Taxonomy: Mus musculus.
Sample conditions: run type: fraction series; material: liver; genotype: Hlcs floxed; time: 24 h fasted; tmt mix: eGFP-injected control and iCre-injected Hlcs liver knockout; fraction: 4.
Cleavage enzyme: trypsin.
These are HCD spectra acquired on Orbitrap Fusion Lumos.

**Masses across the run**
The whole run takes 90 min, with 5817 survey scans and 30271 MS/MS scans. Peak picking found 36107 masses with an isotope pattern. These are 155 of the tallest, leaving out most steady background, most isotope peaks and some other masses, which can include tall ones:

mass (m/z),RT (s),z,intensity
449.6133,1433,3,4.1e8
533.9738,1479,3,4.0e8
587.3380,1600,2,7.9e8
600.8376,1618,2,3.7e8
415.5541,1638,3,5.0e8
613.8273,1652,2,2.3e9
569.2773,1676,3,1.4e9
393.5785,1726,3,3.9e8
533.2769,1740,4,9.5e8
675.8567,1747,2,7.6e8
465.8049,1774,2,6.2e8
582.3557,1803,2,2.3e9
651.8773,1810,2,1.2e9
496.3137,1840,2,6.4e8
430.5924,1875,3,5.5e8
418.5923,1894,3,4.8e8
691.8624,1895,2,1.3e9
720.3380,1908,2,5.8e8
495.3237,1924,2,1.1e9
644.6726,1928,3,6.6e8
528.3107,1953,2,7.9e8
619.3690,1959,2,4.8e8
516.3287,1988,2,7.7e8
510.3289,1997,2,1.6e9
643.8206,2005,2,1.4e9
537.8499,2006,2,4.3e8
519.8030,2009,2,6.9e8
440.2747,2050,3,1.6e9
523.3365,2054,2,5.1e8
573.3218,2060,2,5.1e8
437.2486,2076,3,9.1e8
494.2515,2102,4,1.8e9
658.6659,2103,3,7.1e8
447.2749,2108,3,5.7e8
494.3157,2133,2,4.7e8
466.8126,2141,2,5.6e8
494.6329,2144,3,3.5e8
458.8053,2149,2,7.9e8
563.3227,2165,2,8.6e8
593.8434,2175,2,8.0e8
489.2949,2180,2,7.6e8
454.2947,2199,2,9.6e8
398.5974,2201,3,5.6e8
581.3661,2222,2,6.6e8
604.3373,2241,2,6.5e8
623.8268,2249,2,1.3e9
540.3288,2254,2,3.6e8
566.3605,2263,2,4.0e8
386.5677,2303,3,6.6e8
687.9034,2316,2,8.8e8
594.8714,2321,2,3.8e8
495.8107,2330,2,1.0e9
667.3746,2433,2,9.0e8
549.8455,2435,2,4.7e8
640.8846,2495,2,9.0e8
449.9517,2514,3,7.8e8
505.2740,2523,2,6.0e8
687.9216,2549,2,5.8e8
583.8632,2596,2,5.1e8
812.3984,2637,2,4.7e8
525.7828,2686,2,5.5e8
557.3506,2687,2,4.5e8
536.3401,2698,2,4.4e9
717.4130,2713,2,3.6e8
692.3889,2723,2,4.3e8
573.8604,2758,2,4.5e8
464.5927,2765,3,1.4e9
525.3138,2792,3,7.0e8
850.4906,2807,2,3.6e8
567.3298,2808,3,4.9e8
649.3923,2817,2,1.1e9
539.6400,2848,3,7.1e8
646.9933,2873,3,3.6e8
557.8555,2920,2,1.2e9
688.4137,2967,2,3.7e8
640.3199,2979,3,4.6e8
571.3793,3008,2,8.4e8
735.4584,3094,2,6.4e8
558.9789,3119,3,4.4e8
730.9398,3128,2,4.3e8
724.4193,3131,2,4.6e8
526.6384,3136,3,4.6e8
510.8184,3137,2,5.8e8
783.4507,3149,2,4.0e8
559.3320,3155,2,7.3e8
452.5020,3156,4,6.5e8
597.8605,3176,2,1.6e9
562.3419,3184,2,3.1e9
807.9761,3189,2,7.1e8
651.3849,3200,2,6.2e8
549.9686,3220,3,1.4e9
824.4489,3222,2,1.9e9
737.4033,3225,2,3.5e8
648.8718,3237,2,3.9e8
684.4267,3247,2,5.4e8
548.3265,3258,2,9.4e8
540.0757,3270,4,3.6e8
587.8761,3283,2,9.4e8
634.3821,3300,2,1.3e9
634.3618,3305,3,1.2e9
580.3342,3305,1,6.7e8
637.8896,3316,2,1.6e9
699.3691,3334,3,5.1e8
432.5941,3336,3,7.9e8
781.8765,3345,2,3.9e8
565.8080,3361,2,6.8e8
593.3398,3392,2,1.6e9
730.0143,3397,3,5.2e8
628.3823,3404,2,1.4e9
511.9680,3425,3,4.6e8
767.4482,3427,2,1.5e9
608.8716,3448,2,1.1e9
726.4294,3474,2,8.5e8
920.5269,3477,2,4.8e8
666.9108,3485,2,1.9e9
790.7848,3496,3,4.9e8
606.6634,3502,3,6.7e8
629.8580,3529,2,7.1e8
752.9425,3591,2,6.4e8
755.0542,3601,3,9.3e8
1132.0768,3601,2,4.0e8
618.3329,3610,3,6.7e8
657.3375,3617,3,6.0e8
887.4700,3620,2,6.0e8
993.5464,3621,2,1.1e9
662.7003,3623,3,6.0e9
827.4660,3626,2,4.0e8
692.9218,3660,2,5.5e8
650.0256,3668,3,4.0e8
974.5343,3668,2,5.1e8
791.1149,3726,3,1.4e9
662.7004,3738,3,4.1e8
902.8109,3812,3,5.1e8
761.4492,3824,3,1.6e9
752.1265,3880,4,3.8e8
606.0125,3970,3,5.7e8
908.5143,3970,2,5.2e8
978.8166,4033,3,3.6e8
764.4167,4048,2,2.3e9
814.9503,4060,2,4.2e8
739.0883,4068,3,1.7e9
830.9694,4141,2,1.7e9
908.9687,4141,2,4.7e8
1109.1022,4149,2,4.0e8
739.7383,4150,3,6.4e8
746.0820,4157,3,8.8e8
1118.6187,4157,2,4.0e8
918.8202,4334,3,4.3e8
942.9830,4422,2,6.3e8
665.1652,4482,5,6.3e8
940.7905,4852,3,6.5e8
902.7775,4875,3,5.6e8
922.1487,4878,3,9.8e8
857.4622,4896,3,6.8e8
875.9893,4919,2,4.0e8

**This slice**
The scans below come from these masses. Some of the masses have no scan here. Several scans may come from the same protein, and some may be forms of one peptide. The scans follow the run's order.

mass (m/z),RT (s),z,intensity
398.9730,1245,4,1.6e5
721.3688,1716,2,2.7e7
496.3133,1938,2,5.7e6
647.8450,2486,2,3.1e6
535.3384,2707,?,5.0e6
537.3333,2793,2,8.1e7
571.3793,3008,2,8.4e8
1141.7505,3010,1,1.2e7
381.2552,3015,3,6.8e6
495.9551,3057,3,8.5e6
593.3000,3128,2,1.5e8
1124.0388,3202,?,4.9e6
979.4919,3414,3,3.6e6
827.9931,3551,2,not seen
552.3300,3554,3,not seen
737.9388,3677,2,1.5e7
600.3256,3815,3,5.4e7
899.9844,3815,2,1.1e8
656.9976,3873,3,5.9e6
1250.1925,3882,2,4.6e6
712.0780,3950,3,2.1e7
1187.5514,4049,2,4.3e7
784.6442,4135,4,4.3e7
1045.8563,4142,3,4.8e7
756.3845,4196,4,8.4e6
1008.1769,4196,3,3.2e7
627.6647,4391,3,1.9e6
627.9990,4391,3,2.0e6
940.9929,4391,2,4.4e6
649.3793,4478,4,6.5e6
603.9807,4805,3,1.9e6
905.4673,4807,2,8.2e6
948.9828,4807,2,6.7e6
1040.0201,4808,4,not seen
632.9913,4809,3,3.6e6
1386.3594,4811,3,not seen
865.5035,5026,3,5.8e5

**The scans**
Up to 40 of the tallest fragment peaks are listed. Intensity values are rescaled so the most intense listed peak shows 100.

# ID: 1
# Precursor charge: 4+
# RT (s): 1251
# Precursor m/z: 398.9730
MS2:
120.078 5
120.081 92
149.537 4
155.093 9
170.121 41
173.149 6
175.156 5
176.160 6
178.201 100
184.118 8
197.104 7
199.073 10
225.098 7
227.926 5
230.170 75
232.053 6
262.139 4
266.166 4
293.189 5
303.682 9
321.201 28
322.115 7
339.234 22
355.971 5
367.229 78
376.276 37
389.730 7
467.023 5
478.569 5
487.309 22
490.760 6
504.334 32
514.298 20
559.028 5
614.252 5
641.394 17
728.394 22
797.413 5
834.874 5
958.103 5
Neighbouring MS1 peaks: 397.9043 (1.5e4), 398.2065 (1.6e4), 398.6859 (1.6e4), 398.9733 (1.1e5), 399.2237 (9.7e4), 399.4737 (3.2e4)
Peak identities: {"y1+": 376.276, "y2+": 504.334, "y3+": 641.394, "y3++": 321.201, "y4++": 389.730, "y6++": 490.760, "b1+": 367.229, "b1++": 184.118, "b2+": 514.298, "b4+": 728.394, "y2-NH3+": 487.309, "b5-H2O+": 797.413, "a1+": 339.234, "int SH-CO": 197.104, "int SH": 225.098, "imm F": 120.081, "tag ion": 230.170}
Peptide call: [+229.1629]-HFVDSHHQK[+229.1629], confident
From: Staphylococcal nuclease domain-containing protein 1 (Snd1, Q78PY7)

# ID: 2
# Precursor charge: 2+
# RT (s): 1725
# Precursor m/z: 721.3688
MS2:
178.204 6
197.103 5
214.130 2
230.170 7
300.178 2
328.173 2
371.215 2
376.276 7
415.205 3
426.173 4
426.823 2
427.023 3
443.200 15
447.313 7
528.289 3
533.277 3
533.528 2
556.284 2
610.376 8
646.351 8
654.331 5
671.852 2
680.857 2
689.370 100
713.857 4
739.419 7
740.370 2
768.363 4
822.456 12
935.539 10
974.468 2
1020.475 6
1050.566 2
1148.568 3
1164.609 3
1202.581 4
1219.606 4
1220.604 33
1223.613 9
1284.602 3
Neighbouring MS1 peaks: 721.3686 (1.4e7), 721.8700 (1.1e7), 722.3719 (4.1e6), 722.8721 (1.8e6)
Peak identities: {"y1+": 376.276, "y2+": 447.313, "y3+": 610.376, "y4+": 739.419, "b2+": 214.130, "b3+": 328.173, "b4+": 443.200, "b5+": 556.284, "y5-CH4SO+": 822.456, "y6-CH4SO+": 935.539, "y7-CH4SO+": 1050.566, "y8-CH4SO+": 1164.609, "b2-NH3+": 197.103, "b4-NH3+": 426.173, "b7-CH4SO+": 768.363, "a3+": 300.178, "a4+": 415.205, "a5+": 528.289, "precursor-CH4SO++": 689.370, "tag ion": 230.170}
Peptide call: GRNDLM[+15.9949]EYAK[+229.1629], confident
From: Argininosuccinate synthase (Ass1, P16460)

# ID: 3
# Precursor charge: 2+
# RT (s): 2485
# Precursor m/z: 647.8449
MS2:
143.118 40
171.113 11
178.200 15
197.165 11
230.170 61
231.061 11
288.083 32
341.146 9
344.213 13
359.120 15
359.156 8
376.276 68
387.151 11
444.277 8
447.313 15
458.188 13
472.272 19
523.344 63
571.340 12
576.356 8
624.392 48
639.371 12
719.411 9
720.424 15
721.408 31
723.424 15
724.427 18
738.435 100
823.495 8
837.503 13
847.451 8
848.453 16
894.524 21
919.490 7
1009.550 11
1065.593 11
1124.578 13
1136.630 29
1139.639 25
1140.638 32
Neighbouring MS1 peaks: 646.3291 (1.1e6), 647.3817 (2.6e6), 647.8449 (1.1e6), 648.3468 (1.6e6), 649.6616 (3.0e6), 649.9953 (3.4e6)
Peak identities: {"y1+": 376.276, "y2+": 523.344, "y3+": 624.392, "y4+": 738.435, "y5+": 837.503, "y6+": 894.524, "y7+": 1009.550, "y8+": 1124.578, "b2+": 171.113, "b5+": 458.188, "y4-H2O+": 720.424, "y4-NH3+": 721.408, "a2+": 143.118, "int DD": 231.061, "int DDG": 288.083, "int VDDG": 387.151, "tag ion": 230.170}
Peptide call: AVDDGVNTFK[+229.1629], confident
From: T-complex protein 1 subunit theta (Cct8, P42932)

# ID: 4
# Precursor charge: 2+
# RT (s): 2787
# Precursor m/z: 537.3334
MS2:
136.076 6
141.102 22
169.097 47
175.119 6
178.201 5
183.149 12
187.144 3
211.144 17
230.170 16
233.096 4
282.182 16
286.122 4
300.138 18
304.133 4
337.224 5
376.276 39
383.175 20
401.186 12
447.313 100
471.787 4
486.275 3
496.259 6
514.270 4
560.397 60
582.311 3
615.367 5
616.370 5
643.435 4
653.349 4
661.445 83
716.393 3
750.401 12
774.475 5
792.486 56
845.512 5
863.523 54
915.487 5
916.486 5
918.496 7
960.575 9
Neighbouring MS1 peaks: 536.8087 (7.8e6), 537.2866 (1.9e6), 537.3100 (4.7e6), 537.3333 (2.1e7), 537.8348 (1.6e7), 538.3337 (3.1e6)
Peak identities: {"y1+": 376.276, "y2+": 447.313, "y3+": 560.397, "y4+": 661.445, "y5+": 792.486, "y6+": 863.523, "y7+": 960.575, "b2+": 211.144, "b3+": 282.182, "b5+": 514.270, "y4-H2O+": 643.435, "y5-H2O+": 774.475, "y6-H2O+": 845.512, "y7-H2O++": 471.787, "b5-H2O+": 496.259, "a2+": 183.149, "a5+": 486.275, "int PA-CO": 141.102, "int PA": 169.097, "int MT": 233.096, "int AMT-H2O": 286.122, "int PAM": 300.138, "int AMT": 304.133, "int PAMT": 401.186, "tag ion": 230.170}
Peptide call: IPAMTIAK[+229.1629], confident
From: 60 kDa heat shock protein, mitochondrial (Hspd1, P63038)

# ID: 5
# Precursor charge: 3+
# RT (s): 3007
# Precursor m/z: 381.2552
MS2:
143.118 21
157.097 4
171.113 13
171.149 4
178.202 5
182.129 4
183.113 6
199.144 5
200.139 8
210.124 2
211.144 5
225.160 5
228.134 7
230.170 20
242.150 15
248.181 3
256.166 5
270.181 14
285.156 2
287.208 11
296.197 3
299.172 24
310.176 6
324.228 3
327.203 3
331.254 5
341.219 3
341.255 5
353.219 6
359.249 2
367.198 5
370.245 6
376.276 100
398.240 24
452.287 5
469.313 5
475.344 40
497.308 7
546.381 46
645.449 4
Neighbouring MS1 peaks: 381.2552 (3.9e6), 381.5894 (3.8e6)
Peak identities: {"y1+": 376.276, "y2+": 475.344, "y3+": 546.381, "y4+": 645.449, "b2+": 157.097, "b3+": 270.181, "b4+": 398.240, "b5+": 497.308, "y1-NH3+": 359.249, "a4+": 370.245, "a5+": 469.313, "int GL-CO": 143.118, "int GL": 171.113, "int VV-CO": 171.149, "int VV": 199.144, "int QV-CO": 200.139, "int QV": 228.134, "int LQ": 242.150, "int GLQ": 299.172, "int QVV": 327.203, "int LQV": 341.219, "tag ion": 230.170}
Peptide call: VGLQVVAVK[+229.1629], confident
From: 60 kDa heat shock protein, mitochondrial (Hspd1, P63038)

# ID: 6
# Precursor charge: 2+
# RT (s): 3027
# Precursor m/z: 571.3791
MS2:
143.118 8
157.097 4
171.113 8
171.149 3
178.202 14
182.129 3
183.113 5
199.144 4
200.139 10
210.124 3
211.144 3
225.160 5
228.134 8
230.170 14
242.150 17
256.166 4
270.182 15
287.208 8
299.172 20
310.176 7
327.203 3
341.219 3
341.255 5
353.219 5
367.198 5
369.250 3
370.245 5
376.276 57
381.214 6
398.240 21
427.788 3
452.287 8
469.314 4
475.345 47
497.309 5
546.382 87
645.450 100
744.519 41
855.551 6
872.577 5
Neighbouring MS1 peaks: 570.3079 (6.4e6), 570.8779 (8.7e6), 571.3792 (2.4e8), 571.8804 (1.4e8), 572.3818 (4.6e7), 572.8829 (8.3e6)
Same neutral mass as scan 5, at another charge and at about the same time. The peaks in common include that scan's b2+, b3+, b4+, b5+, y1+, y2+, y3+ and y4+.
Peak identities: {"y1+": 376.276, "y2+": 475.345, "y3+": 546.382, "y4+": 645.450, "y5+": 744.519, "y6+": 872.577, "b2+": 157.097, "b3+": 270.182, "b4+": 398.240, "b5+": 497.309, "y6-NH3+": 855.551, "b4-NH3+": 381.214, "a4+": 370.245, "a5+": 469.314, "int GL-CO": 143.118, "int GL": 171.113, "int VV-CO": 171.149, "int VV": 199.144, "int QV-CO": 200.139, "int QV": 228.134, "int LQ": 242.150, "int GLQ": 299.172, "int QVV": 327.203, "int LQV": 341.219, "int VVAV": 369.250, "tag ion": 230.170}
Peptide call: VGLQVVAVK[+229.1629], confident
From: 60 kDa heat shock protein, mitochondrial (Hspd1, P63038)

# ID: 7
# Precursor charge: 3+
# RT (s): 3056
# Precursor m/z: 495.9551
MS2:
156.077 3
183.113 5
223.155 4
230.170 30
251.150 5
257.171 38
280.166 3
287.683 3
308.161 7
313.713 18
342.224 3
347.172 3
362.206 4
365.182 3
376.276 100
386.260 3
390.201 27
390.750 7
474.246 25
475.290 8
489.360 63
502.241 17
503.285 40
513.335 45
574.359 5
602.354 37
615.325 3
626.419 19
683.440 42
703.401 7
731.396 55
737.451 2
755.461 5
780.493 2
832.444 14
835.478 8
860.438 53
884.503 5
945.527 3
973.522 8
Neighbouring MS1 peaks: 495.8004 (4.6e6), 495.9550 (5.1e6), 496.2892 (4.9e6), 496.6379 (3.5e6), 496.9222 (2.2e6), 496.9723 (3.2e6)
Peak identities: {"y1+": 376.276, "y2+": 513.335, "y2++": 257.171, "y3+": 626.419, "y3++": 313.713, "y4+": 755.461, "y5+": 884.503, "b1+": 390.201, "b2+": 503.285, "b3+": 602.354, "b4+": 731.396, "b5+": 860.438, "b6+": 973.522, "y4-H2O+": 737.451, "a1+": 362.206, "a2+": 475.290, "a3+": 574.359, "a4+": 703.401, "a5+": 832.444, "a6+": 945.527, "int LH-CO": 223.155, "int LH": 251.150, "tag ion": 230.170}
Peptide call: [+229.1629]-C[+57.0215]LVEELHK[+229.1629], confident
From: Cytochrome P450 2C44 (Cyp2c23, E9Q5K4)

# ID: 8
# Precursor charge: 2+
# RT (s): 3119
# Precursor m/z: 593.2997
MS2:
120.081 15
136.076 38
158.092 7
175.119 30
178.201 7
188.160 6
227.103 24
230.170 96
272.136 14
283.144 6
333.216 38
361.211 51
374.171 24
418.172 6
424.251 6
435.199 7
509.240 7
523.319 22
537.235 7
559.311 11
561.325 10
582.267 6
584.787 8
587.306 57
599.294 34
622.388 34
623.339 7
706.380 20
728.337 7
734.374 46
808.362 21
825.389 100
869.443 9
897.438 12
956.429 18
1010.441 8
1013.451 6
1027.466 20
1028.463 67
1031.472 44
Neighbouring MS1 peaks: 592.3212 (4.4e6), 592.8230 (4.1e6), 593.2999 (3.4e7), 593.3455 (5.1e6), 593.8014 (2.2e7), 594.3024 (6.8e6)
Peak identities: {"y1+": 175.119, "y4+": 599.294, "y5+": 728.337, "y6+": 825.389, "b1+": 361.211, "b3+": 587.306, "b4+": 734.374, "b5+": 897.438, "y1-NH3+": 158.092, "y2-NH3+": 272.136, "y3-NH3+": 435.199, "y4-NH3+": 582.267, "y6-NH3+": 808.362, "a1+": 333.216, "a3+": 559.311, "a4+": 706.380, "a5+": 869.443, "precursor-NH3++": 584.787, "int PE": 227.103, "int PEF": 374.171, "int PEFY": 537.235, "imm F": 120.081, "imm Y": 136.076, "tag ion": 230.170}
Peptide call: [+229.1629]-MPEFYNR, confident
From: Argininosuccinate synthase (Ass1, P16460)

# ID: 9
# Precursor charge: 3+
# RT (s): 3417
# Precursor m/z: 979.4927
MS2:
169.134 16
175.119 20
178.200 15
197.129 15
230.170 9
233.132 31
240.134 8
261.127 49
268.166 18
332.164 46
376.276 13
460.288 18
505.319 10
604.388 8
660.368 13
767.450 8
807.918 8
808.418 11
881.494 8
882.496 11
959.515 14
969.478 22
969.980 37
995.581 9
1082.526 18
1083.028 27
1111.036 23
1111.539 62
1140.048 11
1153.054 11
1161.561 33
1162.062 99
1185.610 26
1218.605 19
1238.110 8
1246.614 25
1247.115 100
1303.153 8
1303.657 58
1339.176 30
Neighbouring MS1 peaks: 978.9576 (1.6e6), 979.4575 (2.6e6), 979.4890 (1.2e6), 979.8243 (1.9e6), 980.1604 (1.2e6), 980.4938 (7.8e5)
Peak identities: {"y1+": 175.119, "y4+": 460.288, "y6+": 660.368, "y9+": 959.515, "y11+": 1185.610, "y14++": 807.918, "y17++": 969.478, "y19++": 1082.526, "y20++": 1111.036, "y21++": 1161.561, "y23++": 1246.614, "y24++": 1303.153, "b2+": 261.127, "b3+": 332.164, "y21-NH3++": 1153.054, "y23-NH3++": 1238.110, "b2-CH4SO+": 197.129, "b3-CH4SO+": 268.166, "a2+": 233.132, "y14++ isotope": 808.418, "y17++ isotope": 969.980, "y19++ isotope": 1083.028}
Peptide call: M[+15.9949]LALGITGPEGHELC[+57.0215]RPEAVEAEATLR, confident
From: Dihydropyrimidinase (Dpys, Q9EQF5)

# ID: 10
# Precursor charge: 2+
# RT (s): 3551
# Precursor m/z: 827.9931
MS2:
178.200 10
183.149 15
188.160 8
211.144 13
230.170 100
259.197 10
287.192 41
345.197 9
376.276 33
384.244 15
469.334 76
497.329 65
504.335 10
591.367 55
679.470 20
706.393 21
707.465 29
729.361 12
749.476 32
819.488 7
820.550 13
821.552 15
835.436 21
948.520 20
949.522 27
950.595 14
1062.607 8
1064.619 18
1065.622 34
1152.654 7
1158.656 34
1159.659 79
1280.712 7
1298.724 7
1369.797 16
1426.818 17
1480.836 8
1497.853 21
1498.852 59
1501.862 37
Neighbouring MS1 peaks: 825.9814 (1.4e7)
Peak identities: {"y1+": 376.276, "y2+": 504.335, "y3+": 591.367, "y4+": 706.393, "y5+": 835.436, "y6+": 948.520, "y8+": 1158.656, "b1+": 287.192, "b2+": 384.244, "b3+": 497.329, "b5+": 707.465, "b6+": 820.550, "b8+": 1064.619, "a1+": 259.197, "a3+": 469.334, "a5+": 679.470, "int PL-CO": 183.149, "int PL": 211.144, "tag ion": 230.170}
Peptide call: [+229.1629]-GPLPIIEDSQK[+229.1629], confident
From: Cytochrome P450 2C44 (Cyp2c23, E9Q5K4)

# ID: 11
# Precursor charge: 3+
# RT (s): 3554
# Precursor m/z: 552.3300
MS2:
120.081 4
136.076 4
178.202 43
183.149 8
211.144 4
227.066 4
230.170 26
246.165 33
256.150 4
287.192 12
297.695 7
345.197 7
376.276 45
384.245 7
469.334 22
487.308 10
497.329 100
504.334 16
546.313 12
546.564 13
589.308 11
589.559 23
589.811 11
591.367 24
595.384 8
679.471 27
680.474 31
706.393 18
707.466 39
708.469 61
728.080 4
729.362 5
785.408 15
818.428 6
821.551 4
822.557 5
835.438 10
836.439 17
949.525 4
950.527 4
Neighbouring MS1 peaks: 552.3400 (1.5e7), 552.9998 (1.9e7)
The same neutral mass as scan 10, at another charge and at about the same time. The peaks in common include that scan's b2+, b3+, b5+, y1+, y2+, y3+, y4+ and y5+.
Peak identities: {"y1+": 376.276, "y2+": 504.334, "y3+": 591.367, "y4+": 706.393, "y5+": 835.438, "b1+": 287.192, "b2+": 384.245, "b3+": 497.329, "b5+": 707.466, "y2-NH3+": 487.308, "a3+": 469.334, "a5+": 679.471, "int PL-CO": 183.149, "int PL": 211.144, "tag ion": 230.170}
Peptide call: [+229.1629]-GPLPIIEDSQK[+229.1629], confident
From: Cytochrome P450 2C44 (Cyp2c23, E9Q5K4)

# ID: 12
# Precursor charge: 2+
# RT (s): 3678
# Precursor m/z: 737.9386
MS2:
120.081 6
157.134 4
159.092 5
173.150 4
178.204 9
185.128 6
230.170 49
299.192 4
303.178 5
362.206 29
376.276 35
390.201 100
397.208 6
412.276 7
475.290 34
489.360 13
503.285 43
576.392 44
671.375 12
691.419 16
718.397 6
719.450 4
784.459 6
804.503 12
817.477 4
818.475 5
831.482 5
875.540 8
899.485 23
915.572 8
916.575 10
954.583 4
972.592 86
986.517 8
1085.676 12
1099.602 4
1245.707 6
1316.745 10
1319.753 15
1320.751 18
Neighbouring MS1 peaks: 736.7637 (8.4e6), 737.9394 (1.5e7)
Peak identities: {"y1+": 376.276, "y2+": 489.360, "y3+": 576.392, "y4+": 691.419, "y5+": 804.503, "y6+": 875.540, "y7+": 972.592, "y8+": 1085.676, "b1+": 390.201, "b2+": 503.285, "b4+": 671.375, "b5+": 784.459, "b6+": 899.485, "b7+": 986.517, "b8+": 1099.602, "y7-H2O+": 954.583, "a1+": 362.206, "a2+": 475.290, "int AL-CO": 157.134, "int AL": 185.128, "int PALD": 397.208, "tag ion": 230.170}
Peptide call: [+229.1629]-C[+57.0215]IPALDSLK[+229.1629], confident
From: 60 kDa heat shock protein, mitochondrial (Hspd1, P63038)

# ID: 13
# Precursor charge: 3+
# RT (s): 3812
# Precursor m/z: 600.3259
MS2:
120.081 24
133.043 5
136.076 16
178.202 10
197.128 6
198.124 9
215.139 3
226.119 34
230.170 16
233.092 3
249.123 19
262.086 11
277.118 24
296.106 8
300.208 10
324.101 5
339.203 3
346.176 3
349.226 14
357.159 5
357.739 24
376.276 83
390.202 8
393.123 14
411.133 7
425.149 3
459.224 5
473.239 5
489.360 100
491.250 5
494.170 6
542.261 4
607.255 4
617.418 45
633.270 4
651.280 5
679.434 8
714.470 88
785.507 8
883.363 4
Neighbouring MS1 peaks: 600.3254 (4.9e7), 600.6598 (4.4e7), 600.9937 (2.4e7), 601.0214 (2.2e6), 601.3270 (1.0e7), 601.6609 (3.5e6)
Peak identities: {"y1+": 376.276, "y2+": 489.360, "y3+": 617.418, "y4+": 714.470, "y4++": 357.739, "y5+": 785.507, "b2+": 277.118, "b3+": 390.202, "b4+": 491.250, "b5+": 651.280, "y4-NH3++": 349.226, "b4-H2O+": 473.239, "b5-H2O+": 633.270, "b7-H2O+": 883.363, "a2+": 249.123, "int LT-H2O": 197.128, "int PQ-CO": 198.124, "int LT": 215.139, "int PQ": 226.119, "int TC[+57.0215]": 262.086, "int C[+57.0215]Y-CO": 296.106, "int C[+57.0215]Y": 324.101, "int PQI": 339.203, "int C[+57.0215]YS-H2O": 393.123, "int C[+57.0215]YS": 411.133, "int TC[+57.0215]Y": 425.149, "imm F": 120.081, "imm C(cam)": 133.043, "imm Y": 136.076, "tag ion": 230.170}
Peptide call: FELTC[+57.0215]YSLAPQIK[+229.1629], confident
From: Argininosuccinate synthase (Ass1, P16460)

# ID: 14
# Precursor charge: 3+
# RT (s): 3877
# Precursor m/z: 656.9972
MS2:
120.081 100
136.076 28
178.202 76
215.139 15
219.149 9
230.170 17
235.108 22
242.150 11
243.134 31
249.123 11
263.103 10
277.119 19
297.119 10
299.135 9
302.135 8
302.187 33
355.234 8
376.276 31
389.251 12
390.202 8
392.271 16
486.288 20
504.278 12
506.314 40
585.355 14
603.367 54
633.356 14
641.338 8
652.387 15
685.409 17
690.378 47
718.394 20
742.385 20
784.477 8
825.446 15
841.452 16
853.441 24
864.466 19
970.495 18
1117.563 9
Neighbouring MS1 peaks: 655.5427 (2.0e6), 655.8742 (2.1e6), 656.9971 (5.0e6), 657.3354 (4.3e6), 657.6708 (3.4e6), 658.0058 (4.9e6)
Peak identities: {"y1+": 376.276, "y3+": 652.387, "y5+": 864.466, "b2+": 242.150, "b3+": 355.234, "imm F": 120.081, "tag ion": 230.170}
Peptide call: IQLMIVC[+57.0215]C[+57.0215]SPDFEK[+229.1629], leaning
From: Glutathione S-transferase Mu 3 (Gstm3, P19639), if the peptide is right

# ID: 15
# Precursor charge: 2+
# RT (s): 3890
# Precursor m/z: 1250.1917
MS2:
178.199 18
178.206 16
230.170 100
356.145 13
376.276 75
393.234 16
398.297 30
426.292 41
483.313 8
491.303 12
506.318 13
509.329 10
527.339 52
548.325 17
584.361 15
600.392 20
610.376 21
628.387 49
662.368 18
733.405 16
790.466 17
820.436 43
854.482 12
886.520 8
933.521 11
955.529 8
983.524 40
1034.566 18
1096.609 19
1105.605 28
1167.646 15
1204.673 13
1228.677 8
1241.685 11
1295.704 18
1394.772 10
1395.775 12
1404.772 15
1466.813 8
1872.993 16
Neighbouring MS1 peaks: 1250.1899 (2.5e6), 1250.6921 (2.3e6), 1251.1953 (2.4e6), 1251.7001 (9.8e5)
Peak identities: {"y1+": 376.276, "y2+": 491.303, "y3+": 548.325, "y4+": 662.368, "y5+": 733.405, "y6+": 820.436, "y7+": 933.521, "y8+": 1034.566, "y9+": 1105.605, "y10+": 1204.673, "b2+": 426.292, "b3+": 527.339, "b4+": 628.387, "b6+": 854.482, "b7+": 983.524, "b8+": 1096.609, "b9+": 1167.646, "b10+": 1295.704, "b11+": 1394.772, "b3-H2O+": 509.329, "b4-H2O+": 610.376, "a2+": 398.297, "a4+": 600.392, "a7+": 955.529, "precursor-NH3++": 1241.685, "int PEE": 356.145, "tag ion": 230.170, "b11+ isotope": 1395.775}
Peptide call: [+229.1629]-PVTTPEEIAQVATISANGDK[+229.1629], confident
From: 60 kDa heat shock protein, mitochondrial (Hspd1, P63038)

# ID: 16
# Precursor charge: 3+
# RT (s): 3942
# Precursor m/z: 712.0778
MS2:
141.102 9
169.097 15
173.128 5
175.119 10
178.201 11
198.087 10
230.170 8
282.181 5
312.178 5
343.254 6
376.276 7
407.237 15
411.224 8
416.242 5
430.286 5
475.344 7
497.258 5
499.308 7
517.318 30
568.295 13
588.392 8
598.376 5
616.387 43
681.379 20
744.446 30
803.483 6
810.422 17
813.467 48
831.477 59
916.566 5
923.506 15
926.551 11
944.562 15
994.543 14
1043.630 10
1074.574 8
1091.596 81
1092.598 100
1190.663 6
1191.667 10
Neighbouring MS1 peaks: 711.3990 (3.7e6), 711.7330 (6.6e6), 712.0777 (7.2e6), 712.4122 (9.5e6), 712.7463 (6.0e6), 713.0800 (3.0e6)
Peak identities: {"y1+": 175.119, "y2+": 312.178, "y4+": 497.258, "y5+": 568.295, "y6+": 681.379, "y7+": 810.422, "y8+": 923.506, "y9+": 994.543, "y10+": 1091.596, "y11+": 1190.663, "b1+": 343.254, "b2+": 430.286, "b3+": 517.318, "b4+": 616.387, "b5+": 744.446, "b6+": 831.477, "b7+": 944.562, "b8+": 1043.630, "y10-NH3+": 1074.574, "b3-H2O+": 499.308, "b4-H2O+": 598.376, "b6-H2O+": 813.467, "b7-H2O+": 926.551, "a4+": 588.392, "a6+": 803.483, "a7+": 916.566, "int PA-CO": 141.102, "int PA": 169.097, "int PAL": 282.181, "int PALE": 411.224, "tag ion": 230.170, "y10+ isotope": 1092.598}
Peptide call: [+229.1629]-ISSVQSIVPALEIANAHR, confident
From: 60 kDa heat shock protein, mitochondrial (Hspd1, P63038)

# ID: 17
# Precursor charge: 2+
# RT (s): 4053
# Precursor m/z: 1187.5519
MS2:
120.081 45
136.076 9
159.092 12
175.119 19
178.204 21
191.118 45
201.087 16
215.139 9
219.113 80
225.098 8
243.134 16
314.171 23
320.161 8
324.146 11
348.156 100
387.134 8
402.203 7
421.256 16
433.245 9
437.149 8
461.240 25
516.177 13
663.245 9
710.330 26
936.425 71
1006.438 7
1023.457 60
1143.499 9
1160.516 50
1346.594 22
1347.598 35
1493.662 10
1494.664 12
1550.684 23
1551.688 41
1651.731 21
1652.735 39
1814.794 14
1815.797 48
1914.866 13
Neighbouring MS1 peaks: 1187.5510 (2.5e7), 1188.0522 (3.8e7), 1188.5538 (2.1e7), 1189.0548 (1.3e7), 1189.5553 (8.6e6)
Peak identities: {"y1+": 175.119, "y3+": 421.256, "y5+": 710.330, "y7+": 936.425, "y8+": 1023.457, "y9+": 1160.516, "y10+": 1346.594, "y11+": 1493.662, "y12+": 1550.684, "y13+": 1651.731, "y14+": 1814.794, "b2+": 219.113, "b3+": 348.156, "b4+": 461.240, "y8-NH3+": 1006.438, "y9-NH3+": 1143.499, "a2+": 191.118, "a3+": 320.161, "a4+": 433.245, "int AE": 201.087, "int EL-CO": 215.139, "int HS": 225.098, "int EL": 243.134, "int AEL": 314.171, "int WH": 324.146, "int PEC[+57.0215]": 387.134, "int C[+57.0215]EF": 437.149, "int PEC[+57.0215]E": 516.177, "int PEC[+57.0215]EF": 663.245, "imm F": 120.081, "imm Y": 136.076, "imm W": 159.092, "y10+ isotope": 1347.598, "y11+ isotope": 1494.664, "y12+ isotope": 1551.688, "y13+ isotope": 1652.735}
Peptide call: FAELVYTGFWHSPEC[+57.0215]EFVR, confident
From: Argininosuccinate synthase (Ass1, P16460)

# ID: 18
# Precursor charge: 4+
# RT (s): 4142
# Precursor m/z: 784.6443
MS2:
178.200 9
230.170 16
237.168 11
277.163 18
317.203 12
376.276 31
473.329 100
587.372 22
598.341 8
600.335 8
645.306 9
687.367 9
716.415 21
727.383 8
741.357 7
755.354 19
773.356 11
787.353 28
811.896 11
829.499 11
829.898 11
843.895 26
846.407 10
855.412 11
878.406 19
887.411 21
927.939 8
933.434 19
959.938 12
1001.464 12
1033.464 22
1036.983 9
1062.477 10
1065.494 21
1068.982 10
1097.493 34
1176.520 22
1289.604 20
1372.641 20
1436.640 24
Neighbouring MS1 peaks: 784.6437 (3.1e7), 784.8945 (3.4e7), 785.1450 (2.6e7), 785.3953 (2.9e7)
Peak identities: {"y1+": 376.276, "y2+": 473.329, "y2++": 237.168, "y3+": 587.372, "y4+": 716.415, "y5+": 829.499, "b1+": 317.203, "b3+": 600.335, "b4+": 687.367, "b6+": 933.434, "b7+": 1062.477, "b8+": 1176.520, "b9+": 1289.604, "b10+": 1436.640, "b11++": 787.353, "b12++": 843.895, "b13++": 887.411, "b15++": 1033.464, "b16++": 1068.982, "b17++": 1097.493, "b10-CH4SO+": 1372.641, "b13-H2O++": 878.406, "b14-H2O++": 959.938, "tag ion": 230.170}
Peptide call: [+229.1629]-SPWSMDENLM[+15.9949]HISYEAGILENPK[+229.1629], confident
From: Argininosuccinate synthase (Ass1, P16460)

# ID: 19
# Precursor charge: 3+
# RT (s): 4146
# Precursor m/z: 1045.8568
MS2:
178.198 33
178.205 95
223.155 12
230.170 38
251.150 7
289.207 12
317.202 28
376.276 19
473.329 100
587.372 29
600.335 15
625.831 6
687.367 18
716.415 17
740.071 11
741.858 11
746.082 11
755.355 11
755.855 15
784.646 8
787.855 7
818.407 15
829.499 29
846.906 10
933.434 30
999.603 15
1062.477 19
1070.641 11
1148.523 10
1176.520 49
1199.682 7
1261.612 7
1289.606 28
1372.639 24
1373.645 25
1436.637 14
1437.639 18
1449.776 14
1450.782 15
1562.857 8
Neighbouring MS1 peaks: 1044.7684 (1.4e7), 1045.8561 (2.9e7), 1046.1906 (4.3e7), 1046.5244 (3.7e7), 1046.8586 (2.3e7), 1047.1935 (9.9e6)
Same neutral mass as scan 18, in a different charge state and at about the same time. Recurring here: that scan's b8+, b9+, b10+, y1+, y2+, y3+, y4+ and y5+.
Peak identities: {"y1+": 376.276, "y2+": 473.329, "y3+": 587.372, "y4+": 716.415, "y5+": 829.499, "y7+": 999.603, "y8+": 1070.641, "y9+": 1199.682, "y11+": 1449.776, "y12+": 1562.857, "b1+": 317.202, "b3+": 600.335, "b4+": 687.367, "b5+": 818.407, "b6+": 933.434, "b7+": 1062.477, "b8+": 1176.520, "b9+": 1289.606, "b10+": 1436.637, "b10-CH4SO+": 1372.639, "a1+": 289.207, "a8+": 1148.523, "a9+": 1261.612, "int HI-CO": 223.155, "int HI": 251.150, "tag ion": 230.170, "b10-CH4SO+ isotope": 1373.645, "b10+ isotope": 1437.639, "y11+ isotope": 1450.782}
Peptide call: [+229.1629]-SPWSMDENLM[+15.9949]HISYEAGILENPK[+229.1629], confident
From: Argininosuccinate synthase (Ass1, P16460)

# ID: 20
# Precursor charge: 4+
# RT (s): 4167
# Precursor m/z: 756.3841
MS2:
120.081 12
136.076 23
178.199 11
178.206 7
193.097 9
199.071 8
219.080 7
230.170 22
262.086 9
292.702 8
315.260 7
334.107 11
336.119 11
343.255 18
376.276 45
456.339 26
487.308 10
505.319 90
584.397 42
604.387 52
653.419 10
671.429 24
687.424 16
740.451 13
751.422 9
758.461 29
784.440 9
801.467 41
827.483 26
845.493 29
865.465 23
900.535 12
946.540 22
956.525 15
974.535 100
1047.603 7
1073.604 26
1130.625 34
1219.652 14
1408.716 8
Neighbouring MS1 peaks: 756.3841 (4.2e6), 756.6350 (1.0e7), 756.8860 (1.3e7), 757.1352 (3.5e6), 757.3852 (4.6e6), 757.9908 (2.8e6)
Peak identities: {"y1+": 376.276, "y2+": 505.319, "y3+": 604.387, "y4+": 751.422, "y5+": 865.465, "b1+": 343.255, "b2+": 456.339, "b3+": 584.397, "b4+": 671.429, "b5+": 758.461, "b6+": 845.493, "b7+": 974.535, "b8+": 1073.604, "b9+": 1130.625, "b11+": 1408.716, "y2-H2O+": 487.308, "y4-CH4SO+": 687.424, "y5-CH4SO+": 801.467, "y6-CH4SO+": 900.535, "y7-CH4SO+": 1047.603, "y9-CH4SO+": 1219.652, "b4-H2O+": 653.419, "b5-H2O+": 740.451, "b6-H2O+": 827.483, "b7-H2O+": 956.525, "a1+": 315.260, "a7+": 946.540, "int AM[+15.9949]": 219.080, "int NM[+15.9949]": 262.086, "int DAM[+15.9949]": 334.107, "int GYD": 336.119, "imm F": 120.081, "imm Y": 136.076, "tag ion": 230.170}
Peptide call: [+229.1629]-ILQSSSEVGYDAM[+15.9949]LGDFVNM[+15.9949]VEK[+229.1629], confident
From: 60 kDa heat shock protein, mitochondrial (Hspd1, P63038)

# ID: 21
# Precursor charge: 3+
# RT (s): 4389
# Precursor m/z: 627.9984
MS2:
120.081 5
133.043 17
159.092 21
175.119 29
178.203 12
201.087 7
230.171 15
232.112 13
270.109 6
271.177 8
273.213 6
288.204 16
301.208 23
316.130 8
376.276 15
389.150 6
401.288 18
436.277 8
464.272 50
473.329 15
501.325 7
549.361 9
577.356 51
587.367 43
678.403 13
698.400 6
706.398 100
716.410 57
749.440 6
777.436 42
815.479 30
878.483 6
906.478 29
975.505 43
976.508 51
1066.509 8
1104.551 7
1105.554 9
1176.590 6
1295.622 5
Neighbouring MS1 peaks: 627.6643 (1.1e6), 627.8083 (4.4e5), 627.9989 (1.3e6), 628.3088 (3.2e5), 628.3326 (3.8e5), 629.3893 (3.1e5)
Peak identities: {"y1+": 175.119, "y2+": 288.204, "y3+": 401.288, "y4+": 587.367, "y5+": 716.410, "y6+": 815.479, "y7+": 975.505, "y8+": 1104.551, "b1+": 301.208, "b2+": 464.272, "b3+": 577.356, "b4+": 706.398, "b5+": 777.436, "b6+": 906.478, "b7+": 1066.509, "y2-NH3+": 271.177, "y5-H2O+": 698.400, "a1+": 273.213, "a2+": 436.277, "a3+": 549.361, "a4+": 678.403, "a5+": 749.440, "a6+": 878.483, "int EA": 201.087, "int EW": 316.130, "int EC[+57.0215]V": 389.150, "imm C(cam)": 133.043, "imm W": 159.092, "tag ion": 230.171, "y7+ isotope": 976.508, "y8+ isotope": 1105.554}
Peptide call: [+229.1629]-AYLEAEC[+57.0215]VEWLLR at M+1, confident
From: H-2 class I histocompatibility antigen, Q10 alpha chain (H2-Q10, P01898)

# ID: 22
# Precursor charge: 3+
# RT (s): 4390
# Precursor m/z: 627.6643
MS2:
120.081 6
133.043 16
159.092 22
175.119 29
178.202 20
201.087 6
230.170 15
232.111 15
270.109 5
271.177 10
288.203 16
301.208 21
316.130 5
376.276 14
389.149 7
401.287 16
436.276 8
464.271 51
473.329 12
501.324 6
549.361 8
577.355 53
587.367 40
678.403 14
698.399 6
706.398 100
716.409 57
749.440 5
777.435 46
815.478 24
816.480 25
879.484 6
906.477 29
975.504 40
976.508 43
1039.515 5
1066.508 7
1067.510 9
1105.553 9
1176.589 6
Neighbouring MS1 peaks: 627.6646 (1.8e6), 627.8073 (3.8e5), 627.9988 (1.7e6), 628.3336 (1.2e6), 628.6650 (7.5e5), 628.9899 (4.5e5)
Peak identities: {"y1+": 175.119, "y2+": 288.203, "y3+": 401.287, "y4+": 587.367, "y5+": 716.409, "y6+": 815.478, "y7+": 975.504, "b1+": 301.208, "b2+": 464.271, "b3+": 577.355, "b4+": 706.398, "b5+": 777.435, "b6+": 906.477, "b7+": 1066.508, "y2-NH3+": 271.177, "y5-H2O+": 698.399, "a2+": 436.276, "a3+": 549.361, "a4+": 678.403, "a5+": 749.440, "int EA": 201.087, "int EW": 316.130, "int EC[+57.0215]V": 389.149, "imm C(cam)": 133.043, "imm W": 159.092, "tag ion": 230.170, "y6+ isotope": 816.480, "y7+ isotope": 976.508, "b7+ isotope": 1067.510}
Peptide call: [+229.1629]-AYLEAEC[+57.0215]VEWLLR, confident
From: H-2 class I histocompatibility antigen, Q10 alpha chain (H2-Q10, P01898)

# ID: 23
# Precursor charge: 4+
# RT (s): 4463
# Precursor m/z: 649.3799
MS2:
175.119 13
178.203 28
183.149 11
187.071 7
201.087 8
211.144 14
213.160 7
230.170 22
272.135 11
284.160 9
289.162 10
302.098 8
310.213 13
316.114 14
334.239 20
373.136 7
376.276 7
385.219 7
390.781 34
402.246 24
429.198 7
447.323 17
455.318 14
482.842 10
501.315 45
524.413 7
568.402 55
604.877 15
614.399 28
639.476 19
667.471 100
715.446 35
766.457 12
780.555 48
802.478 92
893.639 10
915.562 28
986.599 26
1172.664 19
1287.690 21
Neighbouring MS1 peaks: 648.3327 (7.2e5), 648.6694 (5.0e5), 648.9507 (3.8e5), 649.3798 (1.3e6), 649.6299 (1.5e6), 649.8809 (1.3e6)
Peak identities: {"y1+": 175.119, "y2+": 289.162, "y3+": 402.246, "y4+": 501.315, "y5+": 614.399, "y6+": 715.446, "y7+": 802.478, "y8+": 915.562, "y9+": 986.599, "y11+": 1172.664, "y12+": 1287.690, "b2+": 455.318, "b3+": 568.402, "b4+": 667.471, "b4++": 334.239, "b5+": 780.555, "b5++": 390.781, "b6+": 893.639, "b6++": 447.323, "b7++": 482.842, "b9++": 604.877, "y2-NH3+": 272.135, "y3-NH3+": 385.219, "a4+": 639.476, "int PL-CO": 183.149, "int GE": 187.071, "int AE": 201.087, "int PL": 211.144, "int LV": 213.160, "int DGE": 302.098, "int PLV": 310.213, "int AED": 316.114, "int DGEA": 373.136, "int IAED": 429.198, "tag ion": 230.170}
Peptide call: K[+229.1629]PLVIIAEDVDGEALSTLVLNR, fairly confident
From: 60 kDa heat shock protein, mitochondrial (Hspd1, P63038)

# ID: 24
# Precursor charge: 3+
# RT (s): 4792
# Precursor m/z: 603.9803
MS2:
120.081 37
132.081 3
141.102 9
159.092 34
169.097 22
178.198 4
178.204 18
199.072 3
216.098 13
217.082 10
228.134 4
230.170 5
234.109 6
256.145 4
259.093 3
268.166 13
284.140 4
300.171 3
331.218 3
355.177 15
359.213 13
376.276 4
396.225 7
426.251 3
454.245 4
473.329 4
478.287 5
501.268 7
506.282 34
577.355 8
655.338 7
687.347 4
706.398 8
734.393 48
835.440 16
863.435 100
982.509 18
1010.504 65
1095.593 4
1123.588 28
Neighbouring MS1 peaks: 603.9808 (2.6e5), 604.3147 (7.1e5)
Peak identities: {"y2+": 234.109, "y5+": 501.268, "y6+": 687.347, "b1+": 359.213, "b2+": 506.282, "b4+": 734.393, "b5+": 863.435, "b6+": 1010.504, "b7+": 1123.588, "y2-H2O+": 216.098, "y2-NH3+": 217.082, "a1+": 331.218, "a2+": 478.287, "a3+": 577.355, "a4+": 706.398, "a5+": 835.440, "a6+": 982.509, "a7+": 1095.593, "int PA-CO": 141.102, "int PA": 169.097, "int VQ": 228.134, "int WP-CO": 256.145, "int EE": 259.093, "int PAV": 268.166, "int WP": 284.140, "int IW": 300.171, "int WPA": 355.177, "int PAVQ": 396.225, "int WPAV": 454.245, "imm F": 120.081, "imm W": 159.092, "tag ion": 230.170}
Peptide call: [+229.1629]-EFVEEFIWPAVQS, confident
From: Argininosuccinate synthase (Ass1, P16460)

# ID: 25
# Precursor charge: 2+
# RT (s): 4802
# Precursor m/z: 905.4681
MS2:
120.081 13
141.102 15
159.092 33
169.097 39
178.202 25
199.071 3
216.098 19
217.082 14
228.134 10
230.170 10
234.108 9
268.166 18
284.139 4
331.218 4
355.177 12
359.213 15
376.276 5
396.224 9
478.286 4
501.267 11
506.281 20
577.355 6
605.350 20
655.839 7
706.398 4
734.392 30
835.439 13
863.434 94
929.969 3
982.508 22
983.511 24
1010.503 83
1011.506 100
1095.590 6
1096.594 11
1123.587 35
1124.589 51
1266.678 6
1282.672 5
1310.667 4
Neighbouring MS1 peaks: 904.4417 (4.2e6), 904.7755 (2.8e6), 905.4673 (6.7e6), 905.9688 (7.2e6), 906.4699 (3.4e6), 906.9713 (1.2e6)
The same neutral mass as scan 24, at another charge and at about the same time. Recurring here: that scan's b1+, b2+, b4+, b5+, b6+, b7+, y2+ and y5+.
Peak identities: {"y2+": 234.108, "y5+": 501.267, "b1+": 359.213, "b2+": 506.281, "b3+": 605.350, "b4+": 734.392, "b5+": 863.434, "b6+": 1010.503, "b7+": 1123.587, "y2-H2O+": 216.098, "y2-NH3+": 217.082, "a1+": 331.218, "a2+": 478.286, "a3+": 577.355, "a4+": 706.398, "a5+": 835.439, "a6+": 982.508, "a7+": 1095.590, "int PA-CO": 141.102, "int PA": 169.097, "int VQ": 228.134, "int PAV": 268.166, "int WP": 284.139, "int WPA": 355.177, "int PAVQ": 396.224, "imm F": 120.081, "imm W": 159.092, "tag ion": 230.170, "a6+ isotope": 983.511, "b6+ isotope": 1011.506}
Peptide call: [+229.1629]-EFVEEFIWPAVQS, confident
From: Argininosuccinate synthase (Ass1, P16460)

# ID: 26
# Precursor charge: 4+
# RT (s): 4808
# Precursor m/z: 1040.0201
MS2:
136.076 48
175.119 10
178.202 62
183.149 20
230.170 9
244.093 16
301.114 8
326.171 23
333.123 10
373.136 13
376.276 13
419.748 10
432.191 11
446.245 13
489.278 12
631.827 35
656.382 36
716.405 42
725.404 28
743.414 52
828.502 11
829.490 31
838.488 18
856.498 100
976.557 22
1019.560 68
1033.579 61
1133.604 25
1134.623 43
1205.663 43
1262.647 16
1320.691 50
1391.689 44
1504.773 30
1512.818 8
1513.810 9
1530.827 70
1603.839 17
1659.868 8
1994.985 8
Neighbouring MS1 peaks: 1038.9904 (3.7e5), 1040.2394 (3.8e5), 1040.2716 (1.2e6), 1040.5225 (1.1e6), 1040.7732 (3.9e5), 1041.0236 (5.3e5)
Peak identities: {"y1+": 175.119, "y4+": 489.278, "y6+": 716.405, "y7+": 829.490, "y8+": 976.557, "y9+": 1033.579, "y10+": 1134.623, "y11+": 1205.663, "y12+": 1320.691, "y14+": 1530.827, "y15+": 1659.868, "y18+": 1994.985, "b2+": 446.245, "b4+": 656.382, "b5+": 743.414, "b6+": 856.498, "b7+": 1019.560, "b8+": 1133.604, "b9+": 1262.647, "b10+": 1391.689, "b11+": 1504.773, "b12+": 1603.839, "y14-H2O+": 1512.818, "y14-NH3+": 1513.810, "b5-H2O+": 725.404, "b6-H2O+": 838.488, "a6+": 828.502, "int NE": 244.093, "int QGD": 301.114, "int PID": 326.171, "int SMN": 333.123, "int NEE": 373.136, "int VSMN": 432.191, "imm Y": 136.076, "tag ion": 230.170}
Peptide call: [+229.1629]-ESPLSLYNEELVSMNVQGDYEPIDATGFININSLR, confident
From: Argininosuccinate synthase (Ass1, P16460)

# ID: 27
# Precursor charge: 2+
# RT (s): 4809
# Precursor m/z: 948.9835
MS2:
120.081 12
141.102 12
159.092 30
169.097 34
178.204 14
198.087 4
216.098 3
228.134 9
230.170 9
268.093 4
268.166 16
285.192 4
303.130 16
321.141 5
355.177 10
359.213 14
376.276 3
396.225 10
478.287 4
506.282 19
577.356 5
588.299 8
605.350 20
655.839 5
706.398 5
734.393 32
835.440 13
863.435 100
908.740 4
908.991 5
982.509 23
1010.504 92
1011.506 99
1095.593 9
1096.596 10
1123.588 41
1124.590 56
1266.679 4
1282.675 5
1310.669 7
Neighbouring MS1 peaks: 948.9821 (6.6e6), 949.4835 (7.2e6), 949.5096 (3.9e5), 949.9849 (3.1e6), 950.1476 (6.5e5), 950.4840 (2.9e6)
Compared with scan 25, the neutral mass is about 87.03 Da heavier. The two peak together, so the shorter may have broken off the longer in the ion source. Recurring here: that scan's b1+, b2+, b3+, b4+, b5+, b6+ and b7+. Shifted by that mass: that scan's y2+ to 321.141 (y3+ here), y5+ to 588.299 (y6+ here).
Peak identities: {"y3+": 321.141, "y6+": 588.299, "b1+": 359.213, "b2+": 506.282, "b3+": 605.350, "b4+": 734.393, "b5+": 863.435, "b6+": 1010.504, "b7+": 1123.588, "y3-H2O+": 303.130, "a2+": 478.287, "a3+": 577.356, "a4+": 706.398, "a5+": 835.440, "a6+": 982.509, "a7+": 1095.593, "int PA-CO": 141.102, "int PA": 169.097, "int QS-H2O": 198.087, "int QS": 216.098, "int VQ": 228.134, "int PAV": 268.166, "int WPA": 355.177, "int PAVQ": 396.225, "imm F": 120.081, "imm W": 159.092, "tag ion": 230.170, "b6+ isotope": 1011.506, "a7+ isotope": 1096.596, "b7+ isotope": 1124.590}
Peptide call: [+229.1629]-EFVEEFIWPAVQSS, confident
From: Argininosuccinate synthase (Ass1, P16460)

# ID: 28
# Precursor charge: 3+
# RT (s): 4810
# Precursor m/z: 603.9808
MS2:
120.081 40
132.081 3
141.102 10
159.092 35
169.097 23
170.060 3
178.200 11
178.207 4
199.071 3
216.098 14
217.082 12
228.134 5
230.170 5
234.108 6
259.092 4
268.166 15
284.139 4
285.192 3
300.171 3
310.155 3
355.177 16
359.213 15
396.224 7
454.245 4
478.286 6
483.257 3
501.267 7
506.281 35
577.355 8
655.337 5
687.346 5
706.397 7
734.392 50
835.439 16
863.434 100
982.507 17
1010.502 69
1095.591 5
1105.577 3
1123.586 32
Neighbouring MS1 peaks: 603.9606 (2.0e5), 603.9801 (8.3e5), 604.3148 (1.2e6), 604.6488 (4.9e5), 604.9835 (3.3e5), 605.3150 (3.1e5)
The same neutral mass as scan 25, in a different charge state and at about the same time. The peaks in common include that scan's b1+, b2+, b4+, b5+, b6+, b7+, y2+ and y5+.
Peak identities: {"y2+": 234.108, "y5+": 501.267, "y6+": 687.346, "b1+": 359.213, "b2+": 506.281, "b4+": 734.392, "b5+": 863.434, "b6+": 1010.502, "b7+": 1123.586, "y2-H2O+": 216.098, "y2-NH3+": 217.082, "y5-H2O+": 483.257, "b7-H2O+": 1105.577, "a2+": 478.286, "a3+": 577.355, "a4+": 706.397, "a5+": 835.439, "a6+": 982.507, "a7+": 1095.591, "int PA-CO": 141.102, "int PA": 169.097, "int VQ": 228.134, "int EE": 259.092, "int PAV": 268.166, "int WP": 284.139, "int IW": 300.171, "int WPA": 355.177, "int PAVQ": 396.224, "int WPAV": 454.245, "imm F": 120.081, "imm W": 159.092, "tag ion": 230.170}
Peptide call: [+229.1629]-EFVEEFIWPAVQS, confident
From: Argininosuccinate synthase (Ass1, P16460)

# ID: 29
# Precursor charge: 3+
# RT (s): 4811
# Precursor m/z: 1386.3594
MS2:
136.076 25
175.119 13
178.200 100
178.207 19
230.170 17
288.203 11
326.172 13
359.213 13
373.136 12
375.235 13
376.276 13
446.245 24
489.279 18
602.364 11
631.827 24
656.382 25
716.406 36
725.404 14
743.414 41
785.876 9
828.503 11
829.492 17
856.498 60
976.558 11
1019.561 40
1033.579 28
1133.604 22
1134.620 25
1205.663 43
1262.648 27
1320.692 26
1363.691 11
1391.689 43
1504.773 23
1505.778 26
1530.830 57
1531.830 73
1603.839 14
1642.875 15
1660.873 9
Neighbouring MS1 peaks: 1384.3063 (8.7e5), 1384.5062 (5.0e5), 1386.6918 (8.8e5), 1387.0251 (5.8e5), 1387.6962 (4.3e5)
The same neutral mass as scan 26, in a different charge state and at about the same time. The peaks in common include scan 26's y6+, y7+, y8+, y9+, y10+, y11+, y12+ and y14+.
Peak identities: {"y1+": 175.119, "y2+": 288.203, "y3+": 375.235, "y4+": 489.279, "y5+": 602.364, "y6+": 716.406, "y7+": 829.492, "y8+": 976.558, "y9+": 1033.579, "y10+": 1134.620, "y11+": 1205.663, "y12+": 1320.692, "y14+": 1530.830, "b1+": 359.213, "b2+": 446.245, "b4+": 656.382, "b5+": 743.414, "b6+": 856.498, "b7+": 1019.561, "b8+": 1133.604, "b9+": 1262.648, "b10+": 1391.689, "b11+": 1504.773, "b12+": 1603.839, "b5-H2O+": 725.404, "a6+": 828.503, "a10+": 1363.691, "int PID": 326.172, "int NEE": 373.136, "imm Y": 136.076, "tag ion": 230.170, "b11+ isotope": 1505.778, "y14+ isotope": 1531.830}
Peptide call: [+229.1629]-ESPLSLYNEELVSMNVQGDYEPIDATGFININSLR, confident
From: Argininosuccinate synthase (Ass1, P16460)

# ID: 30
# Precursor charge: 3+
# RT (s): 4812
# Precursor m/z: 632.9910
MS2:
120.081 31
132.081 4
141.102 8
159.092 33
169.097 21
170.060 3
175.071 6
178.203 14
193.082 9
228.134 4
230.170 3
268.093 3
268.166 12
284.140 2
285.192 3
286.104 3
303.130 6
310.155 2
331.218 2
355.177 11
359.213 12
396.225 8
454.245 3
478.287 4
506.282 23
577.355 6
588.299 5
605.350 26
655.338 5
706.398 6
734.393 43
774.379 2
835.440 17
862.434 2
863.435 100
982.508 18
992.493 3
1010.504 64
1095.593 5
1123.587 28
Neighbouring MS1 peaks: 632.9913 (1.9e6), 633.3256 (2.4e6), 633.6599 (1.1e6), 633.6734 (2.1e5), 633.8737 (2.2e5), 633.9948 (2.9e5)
Same neutral mass as scan 27, in a different charge state and at about the same time. The peaks in common include scan 27's b1+, b2+, b3+, b4+, b5+, b6+, b7+ and y6+.
Peak identities: {"y2+": 193.082, "y6+": 588.299, "y7+": 774.379, "b1+": 359.213, "b2+": 506.282, "b3+": 605.350, "b4+": 734.393, "b5+": 863.435, "b6+": 1010.504, "b7+": 1123.587, "y2-H2O+": 175.071, "y3-H2O+": 303.130, "b6-H2O+": 992.493, "a1+": 331.218, "a2+": 478.287, "a3+": 577.355, "a4+": 706.398, "a5+": 835.440, "a6+": 982.508, "a7+": 1095.593, "int PA-CO": 141.102, "int PA": 169.097, "int VQ": 228.134, "int PAV": 268.166, "int WP": 284.140, "int WPA": 355.177, "int PAVQ": 396.225, "int WPAV": 454.245, "imm F": 120.081, "imm W": 159.092, "tag ion": 230.170}
Peptide call: [+229.1629]-EFVEEFIWPAVQSS, confident
From: Argininosuccinate synthase (Ass1, P16460)

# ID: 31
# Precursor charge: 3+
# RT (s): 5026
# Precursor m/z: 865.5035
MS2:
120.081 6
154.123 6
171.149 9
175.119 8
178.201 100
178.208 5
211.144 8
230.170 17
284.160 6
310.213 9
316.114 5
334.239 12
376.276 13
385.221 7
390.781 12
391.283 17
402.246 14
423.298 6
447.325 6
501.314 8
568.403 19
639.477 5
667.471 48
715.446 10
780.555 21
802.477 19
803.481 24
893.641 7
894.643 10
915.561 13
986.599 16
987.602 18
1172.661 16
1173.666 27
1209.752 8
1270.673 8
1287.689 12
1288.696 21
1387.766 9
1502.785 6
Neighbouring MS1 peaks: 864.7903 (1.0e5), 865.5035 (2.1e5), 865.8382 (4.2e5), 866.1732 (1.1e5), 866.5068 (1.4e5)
Same neutral mass as scan 23, in a different charge state, but 9 min later. The peaks in common include scan 23's y3+, y4+, y6+, y7+, y8+, y9+, y11+ and y12+.
Peak identities: {"y1+": 175.119, "y3+": 402.246, "y4+": 501.314, "y6+": 715.446, "y7+": 802.477, "y8+": 915.561, "y9+": 986.599, "y11+": 1172.661, "y12+": 1287.689, "b3+": 568.403, "b4+": 667.471, "b4++": 334.239, "b5+": 780.555, "b5++": 390.781, "b6+": 893.641, "b6++": 447.325, "y3-NH3+": 385.221, "y12-NH3+": 1270.673, "a4+": 639.477, "int PL": 211.144, "int PLV": 310.213, "int AED": 316.114, "int PLVI": 423.298, "tag ion": 230.170, "y9+ isotope": 987.602}
Peptide call: K[+229.1629]PLVIIAEDVDGEALSTLVLNR, fairly confident; else [+229.1629]-KPLVIIAEDVDGEALSTLVLNR, doubtful
Positional isomers that this scan does not fully resolve.
From: 60 kDa heat shock protein, mitochondrial (Hspd1, P63038)

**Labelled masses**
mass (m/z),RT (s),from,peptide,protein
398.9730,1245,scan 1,[+229.1629]-HFVDSHHQK[+229.1629],Snd1
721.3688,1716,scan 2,GRNDLM[+15.9949]EYAK[+229.1629],Ass1
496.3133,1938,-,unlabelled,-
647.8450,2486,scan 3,AVDDGVNTFK[+229.1629],Cct8
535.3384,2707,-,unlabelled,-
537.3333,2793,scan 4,IPAMTIAK[+229.1629],Hspd1
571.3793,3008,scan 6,VGLQVVAVK[+229.1629],Hspd1
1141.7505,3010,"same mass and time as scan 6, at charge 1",VGLQVVAVK[+229.1629],Hspd1
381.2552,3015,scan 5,VGLQVVAVK[+229.1629],Hspd1
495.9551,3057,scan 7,[+229.1629]-C[+57.0215]LVEELHK[+229.1629],Cyp2c23
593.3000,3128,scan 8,[+229.1629]-MPEFYNR,Ass1
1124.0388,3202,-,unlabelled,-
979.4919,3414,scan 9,M[+15.9949]LALGITGPEGHELC[+57.0215]RPEAVEAEATLR,Dpys
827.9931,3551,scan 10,[+229.1629]-GPLPIIEDSQK[+229.1629],Cyp2c23
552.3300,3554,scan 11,[+229.1629]-GPLPIIEDSQK[+229.1629],Cyp2c23
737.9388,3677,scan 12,[+229.1629]-C[+57.0215]IPALDSLK[+229.1629],Hspd1
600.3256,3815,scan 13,FELTC[+57.0215]YSLAPQIK[+229.1629],Ass1
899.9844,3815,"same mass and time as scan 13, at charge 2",FELTC[+57.0215]YSLAPQIK[+229.1629],Ass1
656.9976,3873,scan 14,IQLMIVC[+57.0215]C[+57.0215]SPDFEK[+229.1629] (uncertain),"Gstm3, if the peptide is right"
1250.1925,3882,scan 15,[+229.1629]-PVTTPEEIAQVATISANGDK[+229.1629],Hspd1
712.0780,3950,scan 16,[+229.1629]-ISSVQSIVPALEIANAHR,Hspd1
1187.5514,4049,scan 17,FAELVYTGFWHSPEC[+57.0215]EFVR,Ass1
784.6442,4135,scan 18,[+229.1629]-SPWSMDENLM[+15.9949]HISYEAGILENPK[+229.1629],Ass1
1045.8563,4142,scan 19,[+229.1629]-SPWSMDENLM[+15.9949]HISYEAGILENPK[+229.1629],Ass1
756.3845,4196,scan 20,[+229.1629]-ILQSSSEVGYDAM[+15.9949]LGDFVNM[+15.9949]VEK[+229.1629],Hspd1
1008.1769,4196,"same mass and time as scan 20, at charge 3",[+229.1629]-ILQSSSEVGYDAM[+15.9949]LGDFVNM[+15.9949]VEK[+229.1629],Hspd1
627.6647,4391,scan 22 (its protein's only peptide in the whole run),[+229.1629]-AYLEAEC[+57.0215]VEWLLR,H2-Q10 (rests on one peptide)
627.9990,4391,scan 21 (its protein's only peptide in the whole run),[+229.1629]-AYLEAEC[+57.0215]VEWLLR at M+1,H2-Q10 (rests on one peptide)
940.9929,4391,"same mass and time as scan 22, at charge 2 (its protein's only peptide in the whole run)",[+229.1629]-AYLEAEC[+57.0215]VEWLLR,H2-Q10 (rests on one peptide)
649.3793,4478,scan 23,K[+229.1629]PLVIIAEDVDGEALSTLVLNR,Hspd1
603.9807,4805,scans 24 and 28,[+229.1629]-EFVEEFIWPAVQS,Ass1
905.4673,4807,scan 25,[+229.1629]-EFVEEFIWPAVQS,Ass1
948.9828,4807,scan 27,[+229.1629]-EFVEEFIWPAVQSS,Ass1
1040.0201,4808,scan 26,[+229.1629]-ESPLSLYNEELVSMNVQGDYEPIDATGFININSLR,Ass1
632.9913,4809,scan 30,[+229.1629]-EFVEEFIWPAVQSS,Ass1
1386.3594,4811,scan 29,[+229.1629]-ESPLSLYNEELVSMNVQGDYEPIDATGFININSLR,Ass1
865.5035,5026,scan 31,K[+229.1629]PLVIIAEDVDGEALSTLVLNR (site uncertain),Hspd1

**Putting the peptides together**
- Scans 2, 8, 13, 17, 18, 19, 24, 25, 26, 27, 28, 29 and 30: 8 peptides of Argininosuccinate synthase (Ass1, P16460). These scans cover residues 67-80, 128-140, 147-153, 156-165, 177-199, 317-335 and 364-398 of its 412 residues.
- Scans 4, 5, 6, 12, 15, 16, 20, 23 and 31: 7 peptides of 60 kDa heat shock protein, mitochondrial (Hspd1, P63038). These scans cover residues 161-180, 251-290, 293-301, 447-455, 474-481 and 494-516 of its 573 residues.
- Scans 7, 10 and 11: 2 peptides of Cytochrome P450 2C44 (Cyp2c23, E9Q5K4). These scans cover residues 102-112 and 155-162 of its 494 residues.